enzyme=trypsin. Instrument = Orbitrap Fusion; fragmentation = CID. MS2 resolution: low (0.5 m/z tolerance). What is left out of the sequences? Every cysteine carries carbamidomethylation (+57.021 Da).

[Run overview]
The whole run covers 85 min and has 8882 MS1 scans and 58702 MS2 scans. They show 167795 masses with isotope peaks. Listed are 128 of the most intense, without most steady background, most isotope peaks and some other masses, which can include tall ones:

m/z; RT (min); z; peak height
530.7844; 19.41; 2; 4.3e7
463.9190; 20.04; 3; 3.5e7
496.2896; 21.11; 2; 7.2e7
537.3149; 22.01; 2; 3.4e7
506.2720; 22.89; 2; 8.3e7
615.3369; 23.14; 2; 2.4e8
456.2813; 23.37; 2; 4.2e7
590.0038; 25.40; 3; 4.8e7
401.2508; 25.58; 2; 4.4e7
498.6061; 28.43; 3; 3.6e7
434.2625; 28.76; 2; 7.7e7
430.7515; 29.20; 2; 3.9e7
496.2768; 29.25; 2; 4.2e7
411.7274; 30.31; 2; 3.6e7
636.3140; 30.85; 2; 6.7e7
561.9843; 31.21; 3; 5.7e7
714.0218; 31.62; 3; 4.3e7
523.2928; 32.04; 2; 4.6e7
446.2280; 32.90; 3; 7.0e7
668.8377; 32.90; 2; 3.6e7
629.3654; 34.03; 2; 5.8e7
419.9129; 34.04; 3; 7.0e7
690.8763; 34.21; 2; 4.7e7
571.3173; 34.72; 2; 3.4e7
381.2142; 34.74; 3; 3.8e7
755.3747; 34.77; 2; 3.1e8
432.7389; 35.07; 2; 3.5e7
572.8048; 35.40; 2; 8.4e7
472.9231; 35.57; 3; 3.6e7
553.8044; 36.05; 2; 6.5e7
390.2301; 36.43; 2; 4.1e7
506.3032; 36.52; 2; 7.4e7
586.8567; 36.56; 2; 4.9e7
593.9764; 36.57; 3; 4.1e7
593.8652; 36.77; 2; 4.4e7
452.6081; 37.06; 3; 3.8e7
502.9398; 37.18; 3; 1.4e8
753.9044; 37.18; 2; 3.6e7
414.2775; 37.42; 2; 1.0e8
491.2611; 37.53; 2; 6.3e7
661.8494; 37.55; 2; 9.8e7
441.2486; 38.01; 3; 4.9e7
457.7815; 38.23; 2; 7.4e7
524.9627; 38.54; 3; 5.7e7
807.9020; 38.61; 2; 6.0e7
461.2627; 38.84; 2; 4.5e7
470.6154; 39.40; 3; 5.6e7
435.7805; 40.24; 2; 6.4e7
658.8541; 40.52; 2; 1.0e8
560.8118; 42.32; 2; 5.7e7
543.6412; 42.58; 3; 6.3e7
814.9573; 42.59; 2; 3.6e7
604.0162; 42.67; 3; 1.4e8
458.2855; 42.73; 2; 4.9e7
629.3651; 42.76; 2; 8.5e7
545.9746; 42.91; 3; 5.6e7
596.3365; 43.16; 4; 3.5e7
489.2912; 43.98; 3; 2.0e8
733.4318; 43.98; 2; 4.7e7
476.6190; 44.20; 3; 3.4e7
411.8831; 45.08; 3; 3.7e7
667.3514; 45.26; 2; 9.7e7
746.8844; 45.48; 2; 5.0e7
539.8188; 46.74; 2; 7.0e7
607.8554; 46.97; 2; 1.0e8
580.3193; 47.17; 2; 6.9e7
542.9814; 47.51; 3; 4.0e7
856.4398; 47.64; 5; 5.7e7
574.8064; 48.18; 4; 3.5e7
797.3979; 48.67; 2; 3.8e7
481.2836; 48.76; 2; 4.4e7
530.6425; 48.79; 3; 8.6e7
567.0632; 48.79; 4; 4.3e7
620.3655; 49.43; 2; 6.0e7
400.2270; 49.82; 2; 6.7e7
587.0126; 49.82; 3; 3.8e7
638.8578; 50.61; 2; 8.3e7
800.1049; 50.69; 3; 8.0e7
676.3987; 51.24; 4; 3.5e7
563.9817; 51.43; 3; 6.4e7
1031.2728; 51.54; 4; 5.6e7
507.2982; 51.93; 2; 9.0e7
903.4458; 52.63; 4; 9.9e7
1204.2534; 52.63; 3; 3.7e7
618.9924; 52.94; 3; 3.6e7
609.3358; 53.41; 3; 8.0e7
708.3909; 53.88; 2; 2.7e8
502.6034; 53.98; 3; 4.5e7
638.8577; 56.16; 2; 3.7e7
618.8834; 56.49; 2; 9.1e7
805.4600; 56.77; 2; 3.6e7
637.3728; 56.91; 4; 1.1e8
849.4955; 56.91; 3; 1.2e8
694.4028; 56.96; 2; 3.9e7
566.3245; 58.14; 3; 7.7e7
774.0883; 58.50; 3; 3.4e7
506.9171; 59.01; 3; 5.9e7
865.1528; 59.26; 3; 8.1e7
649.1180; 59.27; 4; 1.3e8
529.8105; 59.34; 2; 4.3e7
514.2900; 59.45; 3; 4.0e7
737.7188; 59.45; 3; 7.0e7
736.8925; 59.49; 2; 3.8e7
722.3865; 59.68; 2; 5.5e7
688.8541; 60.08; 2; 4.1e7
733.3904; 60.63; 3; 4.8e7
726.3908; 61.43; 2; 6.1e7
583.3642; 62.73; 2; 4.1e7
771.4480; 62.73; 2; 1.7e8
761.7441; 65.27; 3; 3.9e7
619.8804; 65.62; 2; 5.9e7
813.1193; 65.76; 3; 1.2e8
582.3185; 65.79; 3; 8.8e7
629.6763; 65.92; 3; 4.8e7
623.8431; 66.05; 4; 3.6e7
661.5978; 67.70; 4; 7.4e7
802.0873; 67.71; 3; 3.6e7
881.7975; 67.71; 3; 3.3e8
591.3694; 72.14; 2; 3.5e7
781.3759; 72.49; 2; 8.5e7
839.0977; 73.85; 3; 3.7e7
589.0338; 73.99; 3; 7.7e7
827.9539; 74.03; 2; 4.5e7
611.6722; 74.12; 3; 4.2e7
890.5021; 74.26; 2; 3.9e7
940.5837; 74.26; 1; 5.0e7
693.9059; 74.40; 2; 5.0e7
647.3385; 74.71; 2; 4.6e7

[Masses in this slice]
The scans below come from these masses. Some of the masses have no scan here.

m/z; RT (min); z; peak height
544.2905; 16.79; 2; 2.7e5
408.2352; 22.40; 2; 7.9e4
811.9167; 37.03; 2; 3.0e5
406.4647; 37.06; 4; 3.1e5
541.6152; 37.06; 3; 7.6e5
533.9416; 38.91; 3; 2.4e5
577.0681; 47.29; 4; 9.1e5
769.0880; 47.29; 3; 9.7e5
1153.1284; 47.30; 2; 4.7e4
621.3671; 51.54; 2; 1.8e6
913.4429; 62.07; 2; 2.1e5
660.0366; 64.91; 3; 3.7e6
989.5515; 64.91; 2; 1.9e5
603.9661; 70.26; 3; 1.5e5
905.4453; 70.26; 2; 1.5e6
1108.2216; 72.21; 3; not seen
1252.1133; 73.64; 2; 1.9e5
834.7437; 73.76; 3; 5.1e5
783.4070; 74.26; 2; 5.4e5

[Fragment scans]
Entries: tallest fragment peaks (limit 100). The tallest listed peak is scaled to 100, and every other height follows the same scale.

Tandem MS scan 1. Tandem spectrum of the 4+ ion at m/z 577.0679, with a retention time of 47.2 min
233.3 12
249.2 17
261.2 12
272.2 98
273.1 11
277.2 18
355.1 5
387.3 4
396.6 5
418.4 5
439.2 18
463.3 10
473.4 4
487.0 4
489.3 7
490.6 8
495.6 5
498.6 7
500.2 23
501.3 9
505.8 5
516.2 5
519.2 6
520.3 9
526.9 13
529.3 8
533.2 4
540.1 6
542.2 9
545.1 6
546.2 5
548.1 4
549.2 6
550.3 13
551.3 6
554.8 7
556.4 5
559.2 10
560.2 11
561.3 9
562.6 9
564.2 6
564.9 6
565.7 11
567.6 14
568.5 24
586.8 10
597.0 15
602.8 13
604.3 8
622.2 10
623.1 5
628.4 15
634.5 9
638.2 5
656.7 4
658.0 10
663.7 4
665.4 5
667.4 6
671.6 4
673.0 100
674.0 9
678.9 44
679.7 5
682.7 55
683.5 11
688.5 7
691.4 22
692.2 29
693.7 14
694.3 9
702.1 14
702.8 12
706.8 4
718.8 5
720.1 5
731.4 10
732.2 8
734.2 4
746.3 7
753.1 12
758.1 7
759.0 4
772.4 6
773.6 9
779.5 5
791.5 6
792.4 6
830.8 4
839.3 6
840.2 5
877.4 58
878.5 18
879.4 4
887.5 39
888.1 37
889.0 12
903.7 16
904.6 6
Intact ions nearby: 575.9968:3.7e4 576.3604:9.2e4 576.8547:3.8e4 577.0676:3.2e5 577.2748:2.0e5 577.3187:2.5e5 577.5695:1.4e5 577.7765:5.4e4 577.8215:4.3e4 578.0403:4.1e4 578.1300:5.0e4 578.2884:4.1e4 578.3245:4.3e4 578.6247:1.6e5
Matches:
#1 LFTEGSEVKKGQPLYQIDPR	99%
Explained peaks: 233.3 is a2, 261.2 is b2, 272.2 is y2, 387.3 is y3, 439.2 is y11+++, 500.2 is y4, 501.3 is y4 M+1, 548.1 is b5, 560.2 is b10++ or b15+++, 628.4 is y5, 658.0 is y11++, 678.9 is b18+++, 682.7 is y18+++, 791.5 is y6, 903.7 is b16++

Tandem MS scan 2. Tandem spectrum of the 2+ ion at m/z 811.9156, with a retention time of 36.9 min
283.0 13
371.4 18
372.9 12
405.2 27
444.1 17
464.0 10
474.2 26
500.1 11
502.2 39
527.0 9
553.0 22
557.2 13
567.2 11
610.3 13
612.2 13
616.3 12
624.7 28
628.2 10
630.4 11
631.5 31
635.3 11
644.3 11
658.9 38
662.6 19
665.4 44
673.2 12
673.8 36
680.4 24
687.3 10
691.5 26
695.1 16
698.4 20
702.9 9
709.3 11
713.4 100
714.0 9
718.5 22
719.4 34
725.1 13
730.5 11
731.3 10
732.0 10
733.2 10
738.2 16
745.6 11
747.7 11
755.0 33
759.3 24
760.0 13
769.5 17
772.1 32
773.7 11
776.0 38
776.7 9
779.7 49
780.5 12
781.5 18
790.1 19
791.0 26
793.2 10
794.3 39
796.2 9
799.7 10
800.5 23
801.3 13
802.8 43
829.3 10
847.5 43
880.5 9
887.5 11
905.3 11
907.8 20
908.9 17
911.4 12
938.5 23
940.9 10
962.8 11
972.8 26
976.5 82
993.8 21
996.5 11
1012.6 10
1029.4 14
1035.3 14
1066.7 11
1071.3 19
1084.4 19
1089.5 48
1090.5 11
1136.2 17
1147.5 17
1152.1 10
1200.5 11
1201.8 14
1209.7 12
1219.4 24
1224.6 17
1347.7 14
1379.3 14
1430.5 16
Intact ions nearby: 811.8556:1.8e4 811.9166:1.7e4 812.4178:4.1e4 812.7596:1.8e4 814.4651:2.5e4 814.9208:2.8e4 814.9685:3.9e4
Matches:
#1 YLKELEESEAGQAR	99%
Explained peaks: 405.2 is b3, 502.2 is y5, 630.4 is b5-NH3, 631.5 is y6, 673.8 is y12++, 718.5 is y7, 730.5 is y13++, 802.8 is parent-H2O++, 847.5 is y8, 887.5 is b7-H2O, 905.3 is b7, 976.5 is y9, 1089.5 is y10, 1090.5 is y10 M+1

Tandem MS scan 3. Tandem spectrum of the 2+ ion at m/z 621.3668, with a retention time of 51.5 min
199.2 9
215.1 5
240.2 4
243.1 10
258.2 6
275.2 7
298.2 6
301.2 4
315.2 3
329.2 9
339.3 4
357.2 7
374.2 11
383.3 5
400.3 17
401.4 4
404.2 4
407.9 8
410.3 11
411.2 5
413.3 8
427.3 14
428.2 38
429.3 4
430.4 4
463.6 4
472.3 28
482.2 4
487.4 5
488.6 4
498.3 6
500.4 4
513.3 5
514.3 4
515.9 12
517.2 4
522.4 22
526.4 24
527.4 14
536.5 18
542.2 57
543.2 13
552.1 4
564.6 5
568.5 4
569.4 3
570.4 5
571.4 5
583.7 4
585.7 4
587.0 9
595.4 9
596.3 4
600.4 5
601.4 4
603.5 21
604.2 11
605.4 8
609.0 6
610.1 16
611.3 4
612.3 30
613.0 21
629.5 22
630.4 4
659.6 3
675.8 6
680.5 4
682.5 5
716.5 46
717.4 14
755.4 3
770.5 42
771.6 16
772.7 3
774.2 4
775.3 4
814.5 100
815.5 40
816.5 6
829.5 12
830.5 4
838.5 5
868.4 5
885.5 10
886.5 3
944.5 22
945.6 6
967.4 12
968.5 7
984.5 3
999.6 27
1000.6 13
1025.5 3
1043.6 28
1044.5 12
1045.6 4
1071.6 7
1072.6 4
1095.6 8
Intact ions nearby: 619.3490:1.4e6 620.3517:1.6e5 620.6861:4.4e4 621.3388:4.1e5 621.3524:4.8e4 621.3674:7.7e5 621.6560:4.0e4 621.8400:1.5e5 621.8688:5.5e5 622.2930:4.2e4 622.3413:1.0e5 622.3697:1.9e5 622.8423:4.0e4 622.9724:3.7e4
Matches:
#1 VVVDLSSPNLAK	90%
#2 VVVDLSSNPLAK	5%
The peaks leave doubt about the order of one residue pair.
Explained peaks, taking the likeliest candidate: 199.2 is b2, 298.2 is b3, 413.3 is b4, 427.3 is y4-H2O, 428.2 is y4-NH3, 429.3 is y4-NH3 M+1, 498.3 is a5, 522.4 is y10++, 526.4 is b5, 542.2 is y5, 543.2 is y5 M+1, 595.4 is b6-H2O, 596.3 is b6-H2O M+1, 629.5 is y6, 630.4 is y6 M+1, 682.5 is b7-H2O, 716.5 is y7, 717.4 is y7 M+1, 829.5 is y8, 830.5 is y8 M+1, 944.5 is y9, 945.6 is y9 M+1, 1025.5 is y10-H2O, 1043.6 is y10, 1044.5 is y10 M+1, 1095.6 is b11

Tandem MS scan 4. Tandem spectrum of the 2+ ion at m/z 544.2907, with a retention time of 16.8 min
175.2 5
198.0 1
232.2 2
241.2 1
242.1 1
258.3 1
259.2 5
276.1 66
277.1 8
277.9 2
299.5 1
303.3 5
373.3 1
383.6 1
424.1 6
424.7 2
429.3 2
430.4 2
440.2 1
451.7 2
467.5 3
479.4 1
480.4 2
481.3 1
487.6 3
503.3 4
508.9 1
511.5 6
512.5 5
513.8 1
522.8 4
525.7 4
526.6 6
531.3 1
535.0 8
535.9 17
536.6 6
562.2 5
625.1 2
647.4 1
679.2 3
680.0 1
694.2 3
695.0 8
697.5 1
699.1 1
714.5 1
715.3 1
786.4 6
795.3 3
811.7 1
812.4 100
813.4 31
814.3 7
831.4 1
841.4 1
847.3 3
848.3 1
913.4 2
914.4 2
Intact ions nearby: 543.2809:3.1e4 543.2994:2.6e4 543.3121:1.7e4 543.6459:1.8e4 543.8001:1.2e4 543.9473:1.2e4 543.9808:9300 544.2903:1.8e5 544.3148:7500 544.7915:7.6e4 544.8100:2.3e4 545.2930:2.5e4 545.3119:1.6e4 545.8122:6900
Matches:
#1 NAALRGNDTR	99%
Explained peaks: 175.2 is y1, 259.2 is y2-NH3, 276.1 is y2, 562.2 is y5, 795.3 is b8-NH3, 812.4 is b8, 813.4 is b8 M+1

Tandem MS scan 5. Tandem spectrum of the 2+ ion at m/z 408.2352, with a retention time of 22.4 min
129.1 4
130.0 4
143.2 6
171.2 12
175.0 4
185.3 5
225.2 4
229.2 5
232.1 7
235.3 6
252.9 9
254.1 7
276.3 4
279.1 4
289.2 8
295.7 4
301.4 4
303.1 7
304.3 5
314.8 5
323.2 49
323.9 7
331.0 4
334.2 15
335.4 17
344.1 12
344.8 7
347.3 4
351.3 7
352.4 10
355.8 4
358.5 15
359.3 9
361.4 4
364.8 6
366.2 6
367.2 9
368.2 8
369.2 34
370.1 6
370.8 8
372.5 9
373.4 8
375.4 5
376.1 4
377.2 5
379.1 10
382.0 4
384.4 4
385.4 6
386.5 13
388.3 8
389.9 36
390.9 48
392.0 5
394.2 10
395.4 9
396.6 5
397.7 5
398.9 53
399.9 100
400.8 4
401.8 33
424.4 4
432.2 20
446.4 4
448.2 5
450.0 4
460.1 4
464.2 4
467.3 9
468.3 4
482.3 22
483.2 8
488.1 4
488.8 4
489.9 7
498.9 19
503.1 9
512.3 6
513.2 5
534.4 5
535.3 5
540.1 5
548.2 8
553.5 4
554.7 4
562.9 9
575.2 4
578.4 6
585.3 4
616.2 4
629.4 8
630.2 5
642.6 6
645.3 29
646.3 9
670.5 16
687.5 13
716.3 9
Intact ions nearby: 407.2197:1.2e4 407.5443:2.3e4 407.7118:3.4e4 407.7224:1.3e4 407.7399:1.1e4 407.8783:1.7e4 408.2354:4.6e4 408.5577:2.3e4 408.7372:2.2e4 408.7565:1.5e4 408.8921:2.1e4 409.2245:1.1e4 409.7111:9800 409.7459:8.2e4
Matches:
#1 VAYLHGR	90%
Explained peaks: 143.2 is a2, 171.2 is b2, 232.1 is y2, 323.2 is y5++, 334.2 is b3, 369.2 is y3, 370.1 is y3 M+1, 398.9 is parent-H2O++, 482.3 is y4, 483.2 is y4 M+1, 645.3 is y5, 646.3 is y5 M+1, 716.3 is y6

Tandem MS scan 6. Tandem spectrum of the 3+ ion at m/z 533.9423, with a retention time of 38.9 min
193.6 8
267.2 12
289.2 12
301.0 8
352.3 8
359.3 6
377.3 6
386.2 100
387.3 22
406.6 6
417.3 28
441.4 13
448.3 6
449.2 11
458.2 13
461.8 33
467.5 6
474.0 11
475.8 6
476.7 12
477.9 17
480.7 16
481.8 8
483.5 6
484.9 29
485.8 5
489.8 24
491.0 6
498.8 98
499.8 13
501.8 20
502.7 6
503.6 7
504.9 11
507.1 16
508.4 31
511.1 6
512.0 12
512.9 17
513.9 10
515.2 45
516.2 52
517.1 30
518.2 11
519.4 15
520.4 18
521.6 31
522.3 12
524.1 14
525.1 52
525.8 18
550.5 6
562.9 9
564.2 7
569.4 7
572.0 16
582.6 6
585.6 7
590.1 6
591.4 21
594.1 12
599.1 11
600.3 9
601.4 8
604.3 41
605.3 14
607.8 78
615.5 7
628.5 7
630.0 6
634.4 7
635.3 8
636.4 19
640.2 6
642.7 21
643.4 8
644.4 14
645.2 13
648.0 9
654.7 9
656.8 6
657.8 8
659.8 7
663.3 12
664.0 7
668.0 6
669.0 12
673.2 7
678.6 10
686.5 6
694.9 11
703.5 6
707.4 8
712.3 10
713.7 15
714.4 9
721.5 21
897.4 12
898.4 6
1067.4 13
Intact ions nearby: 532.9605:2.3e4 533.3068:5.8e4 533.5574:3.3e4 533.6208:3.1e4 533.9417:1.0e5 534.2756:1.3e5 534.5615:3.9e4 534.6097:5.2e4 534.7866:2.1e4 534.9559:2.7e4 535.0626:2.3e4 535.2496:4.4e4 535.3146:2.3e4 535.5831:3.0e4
Matches:
#1 ASGLSTHGGEVAFPGGR	99%
Explained peaks: 289.2 is y3, 352.3 is y7++, 386.2 is y4, 387.3 is y4 M+1, 449.2 is b10++, 474.0 is y10++, 489.8 is b11-H2O++, 498.8 is b11++, 515.2 is y5-H2O, 516.2 is y5-NH3, 604.3 is y6, 605.3 is y6 M+1, 607.8 is b13++, 636.4 is y13++ or b7-H2O, 703.5 is y7, 713.7 is b16++, 721.5 is y15++, 897.4 is b10, 898.4 is b10 M+1, 1067.4 is b12

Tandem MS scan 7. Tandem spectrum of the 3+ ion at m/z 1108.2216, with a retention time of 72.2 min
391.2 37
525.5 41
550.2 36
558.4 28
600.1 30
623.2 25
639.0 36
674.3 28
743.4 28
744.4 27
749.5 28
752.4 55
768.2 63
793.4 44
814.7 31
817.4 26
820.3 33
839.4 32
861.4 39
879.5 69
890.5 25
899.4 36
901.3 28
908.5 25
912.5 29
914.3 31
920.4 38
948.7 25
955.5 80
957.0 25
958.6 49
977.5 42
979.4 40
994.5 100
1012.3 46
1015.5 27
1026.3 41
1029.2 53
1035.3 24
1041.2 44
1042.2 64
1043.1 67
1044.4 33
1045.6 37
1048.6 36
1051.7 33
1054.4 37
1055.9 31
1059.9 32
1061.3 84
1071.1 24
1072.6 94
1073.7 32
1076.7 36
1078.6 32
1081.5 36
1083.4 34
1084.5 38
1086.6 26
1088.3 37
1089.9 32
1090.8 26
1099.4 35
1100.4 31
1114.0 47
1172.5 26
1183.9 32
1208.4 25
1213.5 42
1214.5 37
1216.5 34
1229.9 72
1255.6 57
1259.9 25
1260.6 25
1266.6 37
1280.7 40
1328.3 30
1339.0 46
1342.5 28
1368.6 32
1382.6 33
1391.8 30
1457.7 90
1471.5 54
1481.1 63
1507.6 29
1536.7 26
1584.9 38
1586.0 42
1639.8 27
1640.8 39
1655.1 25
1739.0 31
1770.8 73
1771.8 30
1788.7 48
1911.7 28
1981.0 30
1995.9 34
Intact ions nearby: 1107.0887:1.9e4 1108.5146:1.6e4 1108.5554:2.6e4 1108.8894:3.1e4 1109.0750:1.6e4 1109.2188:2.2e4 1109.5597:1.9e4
Matches:
#1 KMSFAEVYQGLQTGVVNGAENPYSNIYSQK	99%
Explained peaks: 525.5 is y4, 752.4 is y6, 793.4 is b7, 820.3 is b15++, 839.4 is y7, 920.4 is y17++, 955.5 is b18++, 1035.3 is y19++, 1055.9 is b20++, 1084.5 is b9, 1099.4 is y9, 1183.9 is y22++, 1213.5 is y10, 1214.5 is y10 M+1, 1342.5 is y11, 1382.6 is b12, 1481.1 is b27++, 1584.9 is y14, 1586.0 is y14 M+1, 1639.8 is b15, 1739.0 is b16, 1981.0 is b19

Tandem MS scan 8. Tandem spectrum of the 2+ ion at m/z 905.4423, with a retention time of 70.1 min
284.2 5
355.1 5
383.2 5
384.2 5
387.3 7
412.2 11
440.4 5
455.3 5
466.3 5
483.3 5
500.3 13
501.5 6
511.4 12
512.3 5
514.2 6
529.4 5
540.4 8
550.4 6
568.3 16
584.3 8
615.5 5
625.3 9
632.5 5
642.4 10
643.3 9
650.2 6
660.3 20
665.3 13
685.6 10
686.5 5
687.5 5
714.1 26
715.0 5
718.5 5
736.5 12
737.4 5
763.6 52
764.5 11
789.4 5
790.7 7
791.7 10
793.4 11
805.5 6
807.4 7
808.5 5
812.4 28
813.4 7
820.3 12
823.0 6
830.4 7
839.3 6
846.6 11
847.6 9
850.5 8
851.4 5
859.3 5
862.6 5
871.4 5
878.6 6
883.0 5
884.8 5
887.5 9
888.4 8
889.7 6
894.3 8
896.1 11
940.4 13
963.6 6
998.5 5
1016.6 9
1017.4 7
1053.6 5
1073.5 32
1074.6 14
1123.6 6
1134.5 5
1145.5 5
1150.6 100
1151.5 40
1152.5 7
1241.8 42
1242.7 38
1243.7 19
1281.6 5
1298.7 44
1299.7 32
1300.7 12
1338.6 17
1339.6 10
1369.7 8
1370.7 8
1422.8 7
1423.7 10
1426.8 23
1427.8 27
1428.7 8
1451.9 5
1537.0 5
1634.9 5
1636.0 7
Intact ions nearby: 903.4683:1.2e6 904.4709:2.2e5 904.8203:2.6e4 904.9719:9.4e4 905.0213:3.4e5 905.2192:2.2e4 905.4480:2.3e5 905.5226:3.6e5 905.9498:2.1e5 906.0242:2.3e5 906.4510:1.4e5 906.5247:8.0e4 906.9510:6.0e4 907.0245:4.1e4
Matches:
#1 TQELGMPLQFNNFRD	99%
Explained peaks: 455.3 is b4-NH3, 511.4 is b5-H2O, 529.4 is b5, 642.4 is b6-H2O, 660.3 is b6, 665.3 is y5, 812.4 is y6, 813.4 is y6 M+1, 940.4 is y7, 998.5 is b9, 1053.6 is y8, 1145.5 is b10, 1150.6 is y9, 1151.5 is y9 M+1, 1281.6 is y10, 1338.6 is y11, 1339.6 is y11 M+1, 1451.9 is y12

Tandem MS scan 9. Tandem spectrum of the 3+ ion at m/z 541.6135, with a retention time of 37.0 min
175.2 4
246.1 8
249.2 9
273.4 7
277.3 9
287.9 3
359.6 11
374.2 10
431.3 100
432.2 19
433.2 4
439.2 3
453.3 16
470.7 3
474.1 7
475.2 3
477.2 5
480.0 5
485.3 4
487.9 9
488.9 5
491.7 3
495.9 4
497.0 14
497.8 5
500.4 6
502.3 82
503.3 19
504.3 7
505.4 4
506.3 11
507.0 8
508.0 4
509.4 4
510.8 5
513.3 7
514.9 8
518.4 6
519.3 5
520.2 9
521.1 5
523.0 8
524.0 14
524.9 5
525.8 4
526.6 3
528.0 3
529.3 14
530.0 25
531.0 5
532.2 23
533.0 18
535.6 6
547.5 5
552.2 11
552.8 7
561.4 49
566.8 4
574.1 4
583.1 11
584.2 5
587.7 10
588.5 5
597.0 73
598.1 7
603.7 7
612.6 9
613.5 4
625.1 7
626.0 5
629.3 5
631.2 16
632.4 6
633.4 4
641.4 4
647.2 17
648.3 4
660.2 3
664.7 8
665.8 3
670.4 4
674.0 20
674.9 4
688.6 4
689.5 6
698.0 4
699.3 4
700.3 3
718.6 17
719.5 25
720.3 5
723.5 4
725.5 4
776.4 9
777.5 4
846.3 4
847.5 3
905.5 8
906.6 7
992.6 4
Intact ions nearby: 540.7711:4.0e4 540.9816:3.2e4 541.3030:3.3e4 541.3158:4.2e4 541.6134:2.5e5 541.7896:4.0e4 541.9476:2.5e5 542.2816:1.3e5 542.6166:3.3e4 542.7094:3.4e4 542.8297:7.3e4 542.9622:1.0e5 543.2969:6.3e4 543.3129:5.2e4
Same neutral mass as scan 2, in a different charge state and at about the same time. The peaks in common include scan 2's b7, y5, y6 and y12++.
Matches:
#1 YLKELEESEAGQAR	99%
Explained peaks: 175.2 is y1, 246.1 is y2, 249.2 is a2, 277.3 is b2, 359.6 is y7++, 374.2 is y3, 431.3 is y4, 432.2 is y4 M+1, 453.3 is b7++, 487.9 is b8-H2O++, 497.0 is b8++, 502.3 is y5, 503.3 is y5 M+1, 506.3 is a4, 561.4 is b9++, 597.0 is b10++, 631.2 is y6, 674.0 is y12++, 776.4 is b6, 777.5 is b6 M+1, 905.5 is b7, 992.6 is b8

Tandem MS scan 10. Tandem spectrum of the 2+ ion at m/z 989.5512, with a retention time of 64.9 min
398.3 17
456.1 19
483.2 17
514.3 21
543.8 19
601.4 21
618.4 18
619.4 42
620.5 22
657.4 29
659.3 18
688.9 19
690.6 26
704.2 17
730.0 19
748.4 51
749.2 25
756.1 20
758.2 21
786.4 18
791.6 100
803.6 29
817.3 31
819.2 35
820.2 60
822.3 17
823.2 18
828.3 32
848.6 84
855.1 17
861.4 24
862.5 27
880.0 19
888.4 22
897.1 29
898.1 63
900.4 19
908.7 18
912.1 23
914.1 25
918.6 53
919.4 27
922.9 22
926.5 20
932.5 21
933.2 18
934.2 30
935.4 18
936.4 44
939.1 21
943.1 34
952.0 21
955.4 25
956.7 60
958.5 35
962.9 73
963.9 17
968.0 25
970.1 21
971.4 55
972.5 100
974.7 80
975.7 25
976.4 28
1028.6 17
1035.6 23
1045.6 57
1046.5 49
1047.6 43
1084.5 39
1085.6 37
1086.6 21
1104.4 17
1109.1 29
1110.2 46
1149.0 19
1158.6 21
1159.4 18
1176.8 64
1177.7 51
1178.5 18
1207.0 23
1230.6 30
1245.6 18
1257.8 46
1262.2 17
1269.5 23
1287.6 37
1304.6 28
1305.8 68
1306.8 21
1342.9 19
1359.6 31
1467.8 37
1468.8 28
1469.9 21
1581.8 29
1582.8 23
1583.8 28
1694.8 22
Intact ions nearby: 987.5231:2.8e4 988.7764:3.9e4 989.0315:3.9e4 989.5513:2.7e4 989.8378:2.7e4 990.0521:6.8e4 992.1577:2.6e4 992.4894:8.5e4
Matches:
#1 IAVLNYQMALLESDAAKK	99%
Explained peaks: 601.4 is y6-H2O, 619.4 is y6, 620.5 is y6 M+1, 657.4 is b6-NH3, 748.4 is y7, 791.6 is y14++, 861.4 is y8, 933.2 is y17++, 974.7 is y9, 975.7 is y9 M+1, 1028.6 is y10-NH3, 1045.6 is y10, 1176.8 is y11, 1177.7 is y11 M+1, 1230.6 is b11, 1304.6 is y12, 1467.8 is y13, 1468.8 is y13 M+1, 1581.8 is y14, 1582.8 is y14 M+1, 1694.8 is y15

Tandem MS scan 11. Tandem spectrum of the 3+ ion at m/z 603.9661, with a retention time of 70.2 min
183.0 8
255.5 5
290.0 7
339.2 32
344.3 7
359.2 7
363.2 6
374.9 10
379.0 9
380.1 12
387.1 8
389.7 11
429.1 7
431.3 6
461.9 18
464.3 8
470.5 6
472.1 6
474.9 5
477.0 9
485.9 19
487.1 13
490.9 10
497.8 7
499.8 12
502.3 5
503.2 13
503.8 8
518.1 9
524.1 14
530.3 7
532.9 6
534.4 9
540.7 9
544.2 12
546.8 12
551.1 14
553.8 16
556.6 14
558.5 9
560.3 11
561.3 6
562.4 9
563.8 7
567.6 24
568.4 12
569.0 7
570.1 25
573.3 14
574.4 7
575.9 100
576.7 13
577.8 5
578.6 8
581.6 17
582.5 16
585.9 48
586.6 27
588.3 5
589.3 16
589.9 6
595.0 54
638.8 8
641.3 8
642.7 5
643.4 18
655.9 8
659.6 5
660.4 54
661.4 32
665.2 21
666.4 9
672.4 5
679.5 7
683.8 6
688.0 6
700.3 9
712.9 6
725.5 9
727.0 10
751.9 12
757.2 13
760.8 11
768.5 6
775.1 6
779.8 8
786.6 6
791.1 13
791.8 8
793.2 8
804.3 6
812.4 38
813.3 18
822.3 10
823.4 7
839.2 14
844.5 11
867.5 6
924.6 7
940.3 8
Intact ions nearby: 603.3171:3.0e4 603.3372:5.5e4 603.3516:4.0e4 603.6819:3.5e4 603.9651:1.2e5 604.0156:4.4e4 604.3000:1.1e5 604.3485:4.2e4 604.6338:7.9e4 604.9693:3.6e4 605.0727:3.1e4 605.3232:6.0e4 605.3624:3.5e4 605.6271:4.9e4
Same neutral mass as scan 8, in a different charge state and at about the same time. Recurring here: that scan's b6, y5, y6 and y7.
Matches:
#1 TQELGMPLQFNNFRD	99%
Explained peaks: 290.0 is y2, 359.2 is b3, 472.1 is b4, 499.8 is b9++, 551.1 is y4, 573.3 is b10++, 575.9 is y9++, 641.3 is y10++, 660.4 is b6, 665.2 is y5, 666.4 is y5 M+1, 757.2 is b7, 760.8 is b13++, 791.1 is y13++, 812.4 is y6, 813.3 is y6 M+1, 839.2 is b14++, 940.3 is y7

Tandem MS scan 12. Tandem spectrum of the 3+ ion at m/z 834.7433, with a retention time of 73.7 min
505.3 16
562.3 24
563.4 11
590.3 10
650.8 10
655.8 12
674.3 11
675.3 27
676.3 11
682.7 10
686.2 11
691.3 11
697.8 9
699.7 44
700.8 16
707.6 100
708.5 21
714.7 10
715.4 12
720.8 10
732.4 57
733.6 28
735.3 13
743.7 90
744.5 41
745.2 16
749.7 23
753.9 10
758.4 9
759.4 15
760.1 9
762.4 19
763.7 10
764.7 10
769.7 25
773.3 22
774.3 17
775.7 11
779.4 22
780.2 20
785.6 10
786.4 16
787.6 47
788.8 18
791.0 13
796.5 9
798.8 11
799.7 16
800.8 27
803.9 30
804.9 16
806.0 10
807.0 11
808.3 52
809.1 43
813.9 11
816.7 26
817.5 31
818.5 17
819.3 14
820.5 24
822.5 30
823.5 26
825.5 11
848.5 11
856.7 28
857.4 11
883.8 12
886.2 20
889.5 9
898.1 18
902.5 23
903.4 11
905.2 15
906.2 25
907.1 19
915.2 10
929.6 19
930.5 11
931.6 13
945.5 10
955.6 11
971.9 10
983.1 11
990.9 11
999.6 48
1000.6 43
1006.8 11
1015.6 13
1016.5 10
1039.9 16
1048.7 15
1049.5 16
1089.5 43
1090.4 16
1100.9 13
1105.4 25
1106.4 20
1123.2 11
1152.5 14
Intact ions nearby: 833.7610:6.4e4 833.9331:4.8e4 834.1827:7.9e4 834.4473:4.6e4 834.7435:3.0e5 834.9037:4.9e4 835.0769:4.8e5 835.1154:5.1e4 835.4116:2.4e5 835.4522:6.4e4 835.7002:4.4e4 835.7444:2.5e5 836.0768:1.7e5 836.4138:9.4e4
Matches:
#1 TVPEM(ox)GAGWCPPGMLGIGIGGTAEK	45%
#2 TVPEMGAGWCPPGM(ox)LGIGIGGTAEK	45%
The site of the modification is ambiguous.
Explained peaks, taking the likeliest candidate: 505.3 is y5, 562.3 is y6, 563.4 is y6 M+1, 675.3 is y7, 676.3 is y7 M+1, 699.7 is y15++, 732.4 is y8, 733.6 is y8 M+1, 759.4 is b8, 779.4 is y16++, 902.5 is y10, 903.4 is y10 M+1, 945.5 is b9, 999.6 is b20++, 1015.6 is y11, 1016.5 is y11 M+1, 1105.4 is b10, 1106.4 is b10 M+1

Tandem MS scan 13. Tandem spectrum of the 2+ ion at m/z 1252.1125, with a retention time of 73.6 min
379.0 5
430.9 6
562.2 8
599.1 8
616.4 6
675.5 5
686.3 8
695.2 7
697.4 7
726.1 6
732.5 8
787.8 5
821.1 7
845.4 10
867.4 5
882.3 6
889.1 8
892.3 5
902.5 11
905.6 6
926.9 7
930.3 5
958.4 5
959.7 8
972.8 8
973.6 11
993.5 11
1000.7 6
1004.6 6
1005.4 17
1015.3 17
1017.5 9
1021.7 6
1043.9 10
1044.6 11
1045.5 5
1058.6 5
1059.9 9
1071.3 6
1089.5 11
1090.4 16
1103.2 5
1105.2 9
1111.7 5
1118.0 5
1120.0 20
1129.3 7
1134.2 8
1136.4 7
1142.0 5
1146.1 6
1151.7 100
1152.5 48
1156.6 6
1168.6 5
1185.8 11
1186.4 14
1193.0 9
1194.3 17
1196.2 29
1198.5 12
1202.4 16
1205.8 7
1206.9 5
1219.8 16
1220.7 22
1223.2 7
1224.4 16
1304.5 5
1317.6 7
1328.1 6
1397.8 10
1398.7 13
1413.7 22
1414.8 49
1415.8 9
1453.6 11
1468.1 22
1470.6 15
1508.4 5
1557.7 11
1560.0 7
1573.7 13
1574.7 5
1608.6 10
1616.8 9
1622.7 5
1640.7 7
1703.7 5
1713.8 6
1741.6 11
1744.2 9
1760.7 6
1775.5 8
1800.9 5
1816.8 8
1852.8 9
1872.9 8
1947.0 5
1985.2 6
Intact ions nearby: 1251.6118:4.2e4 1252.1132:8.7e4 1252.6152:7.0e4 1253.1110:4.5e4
Matches:
#1 TVPEMGAGWCPPGM(ox)LGIGIGGTAEK at M+1	98%
Explained peaks: 562.2 is y6, 675.5 is y7, 686.3 is b7, 732.5 is y8, 845.4 is y9, 902.5 is y10, 1071.3 is b10-H2O, 1089.5 is b10, 1103.2 is y22++, 1151.7 is y23++, 1168.6 is b11-H2O, 1186.4 is b11, 1219.8 is y13, 1413.7 is y15, 1573.7 is y16, 1574.7 is y16 M+1, 1816.8 is y18

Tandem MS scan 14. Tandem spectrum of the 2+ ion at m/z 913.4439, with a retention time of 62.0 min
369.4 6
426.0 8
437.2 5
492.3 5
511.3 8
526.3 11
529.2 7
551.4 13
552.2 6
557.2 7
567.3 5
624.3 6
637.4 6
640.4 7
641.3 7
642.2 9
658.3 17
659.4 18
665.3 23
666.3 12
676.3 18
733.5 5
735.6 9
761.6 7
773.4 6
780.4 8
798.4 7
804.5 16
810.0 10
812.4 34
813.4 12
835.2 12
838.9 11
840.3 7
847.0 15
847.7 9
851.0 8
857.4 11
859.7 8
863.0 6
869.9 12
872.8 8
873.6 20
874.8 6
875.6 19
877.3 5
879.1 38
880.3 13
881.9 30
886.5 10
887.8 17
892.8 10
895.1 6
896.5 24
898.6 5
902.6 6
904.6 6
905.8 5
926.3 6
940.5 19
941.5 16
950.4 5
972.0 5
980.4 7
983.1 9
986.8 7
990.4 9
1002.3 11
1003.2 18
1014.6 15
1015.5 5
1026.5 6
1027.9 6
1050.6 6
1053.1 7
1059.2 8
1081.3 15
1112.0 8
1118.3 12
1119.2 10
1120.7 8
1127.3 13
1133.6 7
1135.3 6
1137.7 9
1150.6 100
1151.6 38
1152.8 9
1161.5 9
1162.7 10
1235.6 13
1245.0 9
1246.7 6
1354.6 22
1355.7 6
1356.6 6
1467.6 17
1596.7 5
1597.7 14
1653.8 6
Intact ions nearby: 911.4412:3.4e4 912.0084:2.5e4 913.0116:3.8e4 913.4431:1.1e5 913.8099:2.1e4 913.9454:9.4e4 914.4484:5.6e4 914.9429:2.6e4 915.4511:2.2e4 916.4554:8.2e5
Relative to scan 11, the neutral mass is about 16.00 Da heavier. Shared peaks include scan 11's y4, y5, y6 and y7. Shifted by that mass, divided by the ion's charge: scan 11's b6 to 676.3, b7 to 773.4, b14++ to 847.0.
Matches:
#1 TQELGM(ox)PLQFNNFRD	99%
Explained peaks: 437.2 is y3, 511.3 is b5-H2O, 529.2 is b5, 551.4 is y4, 552.2 is y4 M+1, 658.3 is b6-H2O, 659.4 is b6-NH3, 665.3 is y5, 666.3 is y5 M+1, 676.3 is b6, 773.4 is b7, 812.4 is y6, 813.4 is y6 M+1, 847.0 is b14++, 863.0 is y14++, 886.5 is b8, 904.6 is parent-H2O++, 940.5 is y7, 1014.6 is b9, 1015.5 is b9 M+1, 1150.6 is y9, 1151.6 is y9 M+1, 1161.5 is b10, 1354.6 is y11, 1355.7 is y11 M+1, 1467.6 is y12, 1596.7 is y13

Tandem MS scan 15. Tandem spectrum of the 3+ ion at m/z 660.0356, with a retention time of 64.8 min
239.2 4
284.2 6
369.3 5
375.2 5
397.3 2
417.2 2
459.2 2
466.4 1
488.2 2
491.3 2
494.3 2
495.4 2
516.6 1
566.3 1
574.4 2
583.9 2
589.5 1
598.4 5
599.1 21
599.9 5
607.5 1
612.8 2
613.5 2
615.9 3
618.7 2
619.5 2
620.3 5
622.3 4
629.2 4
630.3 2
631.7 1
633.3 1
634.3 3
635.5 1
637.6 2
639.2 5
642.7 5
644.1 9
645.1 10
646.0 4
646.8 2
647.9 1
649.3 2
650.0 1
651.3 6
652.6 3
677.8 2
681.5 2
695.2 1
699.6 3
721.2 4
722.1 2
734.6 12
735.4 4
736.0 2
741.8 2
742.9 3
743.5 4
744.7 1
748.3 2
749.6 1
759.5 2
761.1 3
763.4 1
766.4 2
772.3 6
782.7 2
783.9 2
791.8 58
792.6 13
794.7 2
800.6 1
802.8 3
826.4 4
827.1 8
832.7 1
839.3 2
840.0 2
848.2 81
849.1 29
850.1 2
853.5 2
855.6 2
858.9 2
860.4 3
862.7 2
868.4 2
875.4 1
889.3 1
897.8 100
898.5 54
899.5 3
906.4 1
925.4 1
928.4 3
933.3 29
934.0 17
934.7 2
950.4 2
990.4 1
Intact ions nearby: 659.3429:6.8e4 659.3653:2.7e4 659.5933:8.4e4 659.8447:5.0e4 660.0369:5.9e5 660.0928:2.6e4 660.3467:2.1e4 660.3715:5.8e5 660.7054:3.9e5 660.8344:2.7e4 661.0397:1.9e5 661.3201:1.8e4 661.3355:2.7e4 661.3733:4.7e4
Matches:
#1 IAVLNYQMALLESDAAKK	98%
Explained peaks: 284.2 is b3, 599.1 is y16+++, 615.9 is b11++, 644.1 is y12-H2O++, 734.6 is y13++, 791.8 is y14++, 848.2 is y15++, 897.8 is y16++, 933.3 is y17++ or b8

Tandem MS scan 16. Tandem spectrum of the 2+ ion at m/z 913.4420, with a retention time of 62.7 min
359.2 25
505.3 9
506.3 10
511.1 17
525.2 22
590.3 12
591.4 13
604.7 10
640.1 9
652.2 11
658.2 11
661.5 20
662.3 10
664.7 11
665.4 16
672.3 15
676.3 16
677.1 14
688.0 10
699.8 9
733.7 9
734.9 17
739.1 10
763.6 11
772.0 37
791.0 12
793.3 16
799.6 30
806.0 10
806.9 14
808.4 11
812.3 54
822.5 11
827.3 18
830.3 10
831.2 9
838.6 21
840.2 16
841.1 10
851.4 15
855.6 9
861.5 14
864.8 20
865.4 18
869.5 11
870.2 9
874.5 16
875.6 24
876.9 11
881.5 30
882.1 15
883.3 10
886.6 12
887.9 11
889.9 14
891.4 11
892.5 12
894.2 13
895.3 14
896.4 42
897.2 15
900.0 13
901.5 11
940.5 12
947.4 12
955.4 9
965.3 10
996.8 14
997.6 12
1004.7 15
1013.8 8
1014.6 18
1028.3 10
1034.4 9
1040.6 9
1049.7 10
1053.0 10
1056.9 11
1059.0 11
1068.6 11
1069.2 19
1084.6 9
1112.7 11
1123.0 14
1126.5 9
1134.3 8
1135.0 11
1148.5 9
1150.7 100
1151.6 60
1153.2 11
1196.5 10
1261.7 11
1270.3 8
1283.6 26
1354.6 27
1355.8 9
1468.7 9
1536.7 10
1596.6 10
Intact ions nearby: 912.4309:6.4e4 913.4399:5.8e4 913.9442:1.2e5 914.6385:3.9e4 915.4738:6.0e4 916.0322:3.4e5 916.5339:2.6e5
The same precursor as scan 14. Shared peaks include scan 14's b6, b9, y5, y6, y7, y9 and y11.
Matches:
#1 TQELGM(ox)PLQFNNFRD	99%
Explained peaks: 359.2 is b3, 665.4 is y5, 676.3 is b6, 812.3 is y6, 869.5 is b8-NH3, 940.5 is y7, 1014.6 is b9, 1150.7 is y9, 1151.6 is y9 M+1, 1354.6 is y11, 1355.8 is y11 M+1

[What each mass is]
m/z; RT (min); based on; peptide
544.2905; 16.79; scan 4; NAALRGNDTR
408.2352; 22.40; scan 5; VAYLHGR
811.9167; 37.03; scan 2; YLKELEESEAGQAR
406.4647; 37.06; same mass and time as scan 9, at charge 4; YLKELEESEAGQAR
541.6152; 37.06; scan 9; YLKELEESEAGQAR
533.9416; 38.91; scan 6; ASGLSTHGGEVAFPGGR
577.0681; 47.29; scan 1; LFTEGSEVKKGQPLYQIDPR
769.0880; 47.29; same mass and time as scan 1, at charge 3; LFTEGSEVKKGQPLYQIDPR
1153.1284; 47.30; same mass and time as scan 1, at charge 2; LFTEGSEVKKGQPLYQIDPR
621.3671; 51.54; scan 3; VVVDLSSPNLAK
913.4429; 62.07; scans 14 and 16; TQELGM(ox)PLQFNNFRD
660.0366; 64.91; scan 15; IAVLNYQMALLESDAAKK
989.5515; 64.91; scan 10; IAVLNYQMALLESDAAKK
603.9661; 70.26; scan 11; TQELGMPLQFNNFRD
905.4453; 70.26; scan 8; TQELGMPLQFNNFRD
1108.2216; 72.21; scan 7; KMSFAEVYQGLQTGVVNGAENPYSNIYSQK
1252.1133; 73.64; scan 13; TVPEMGAGWCPPGM(ox)LGIGIGGTAEK at M+1
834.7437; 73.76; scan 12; TVPEM(ox)GAGWCPPGMLGIGIGGTAEK (site uncertain)
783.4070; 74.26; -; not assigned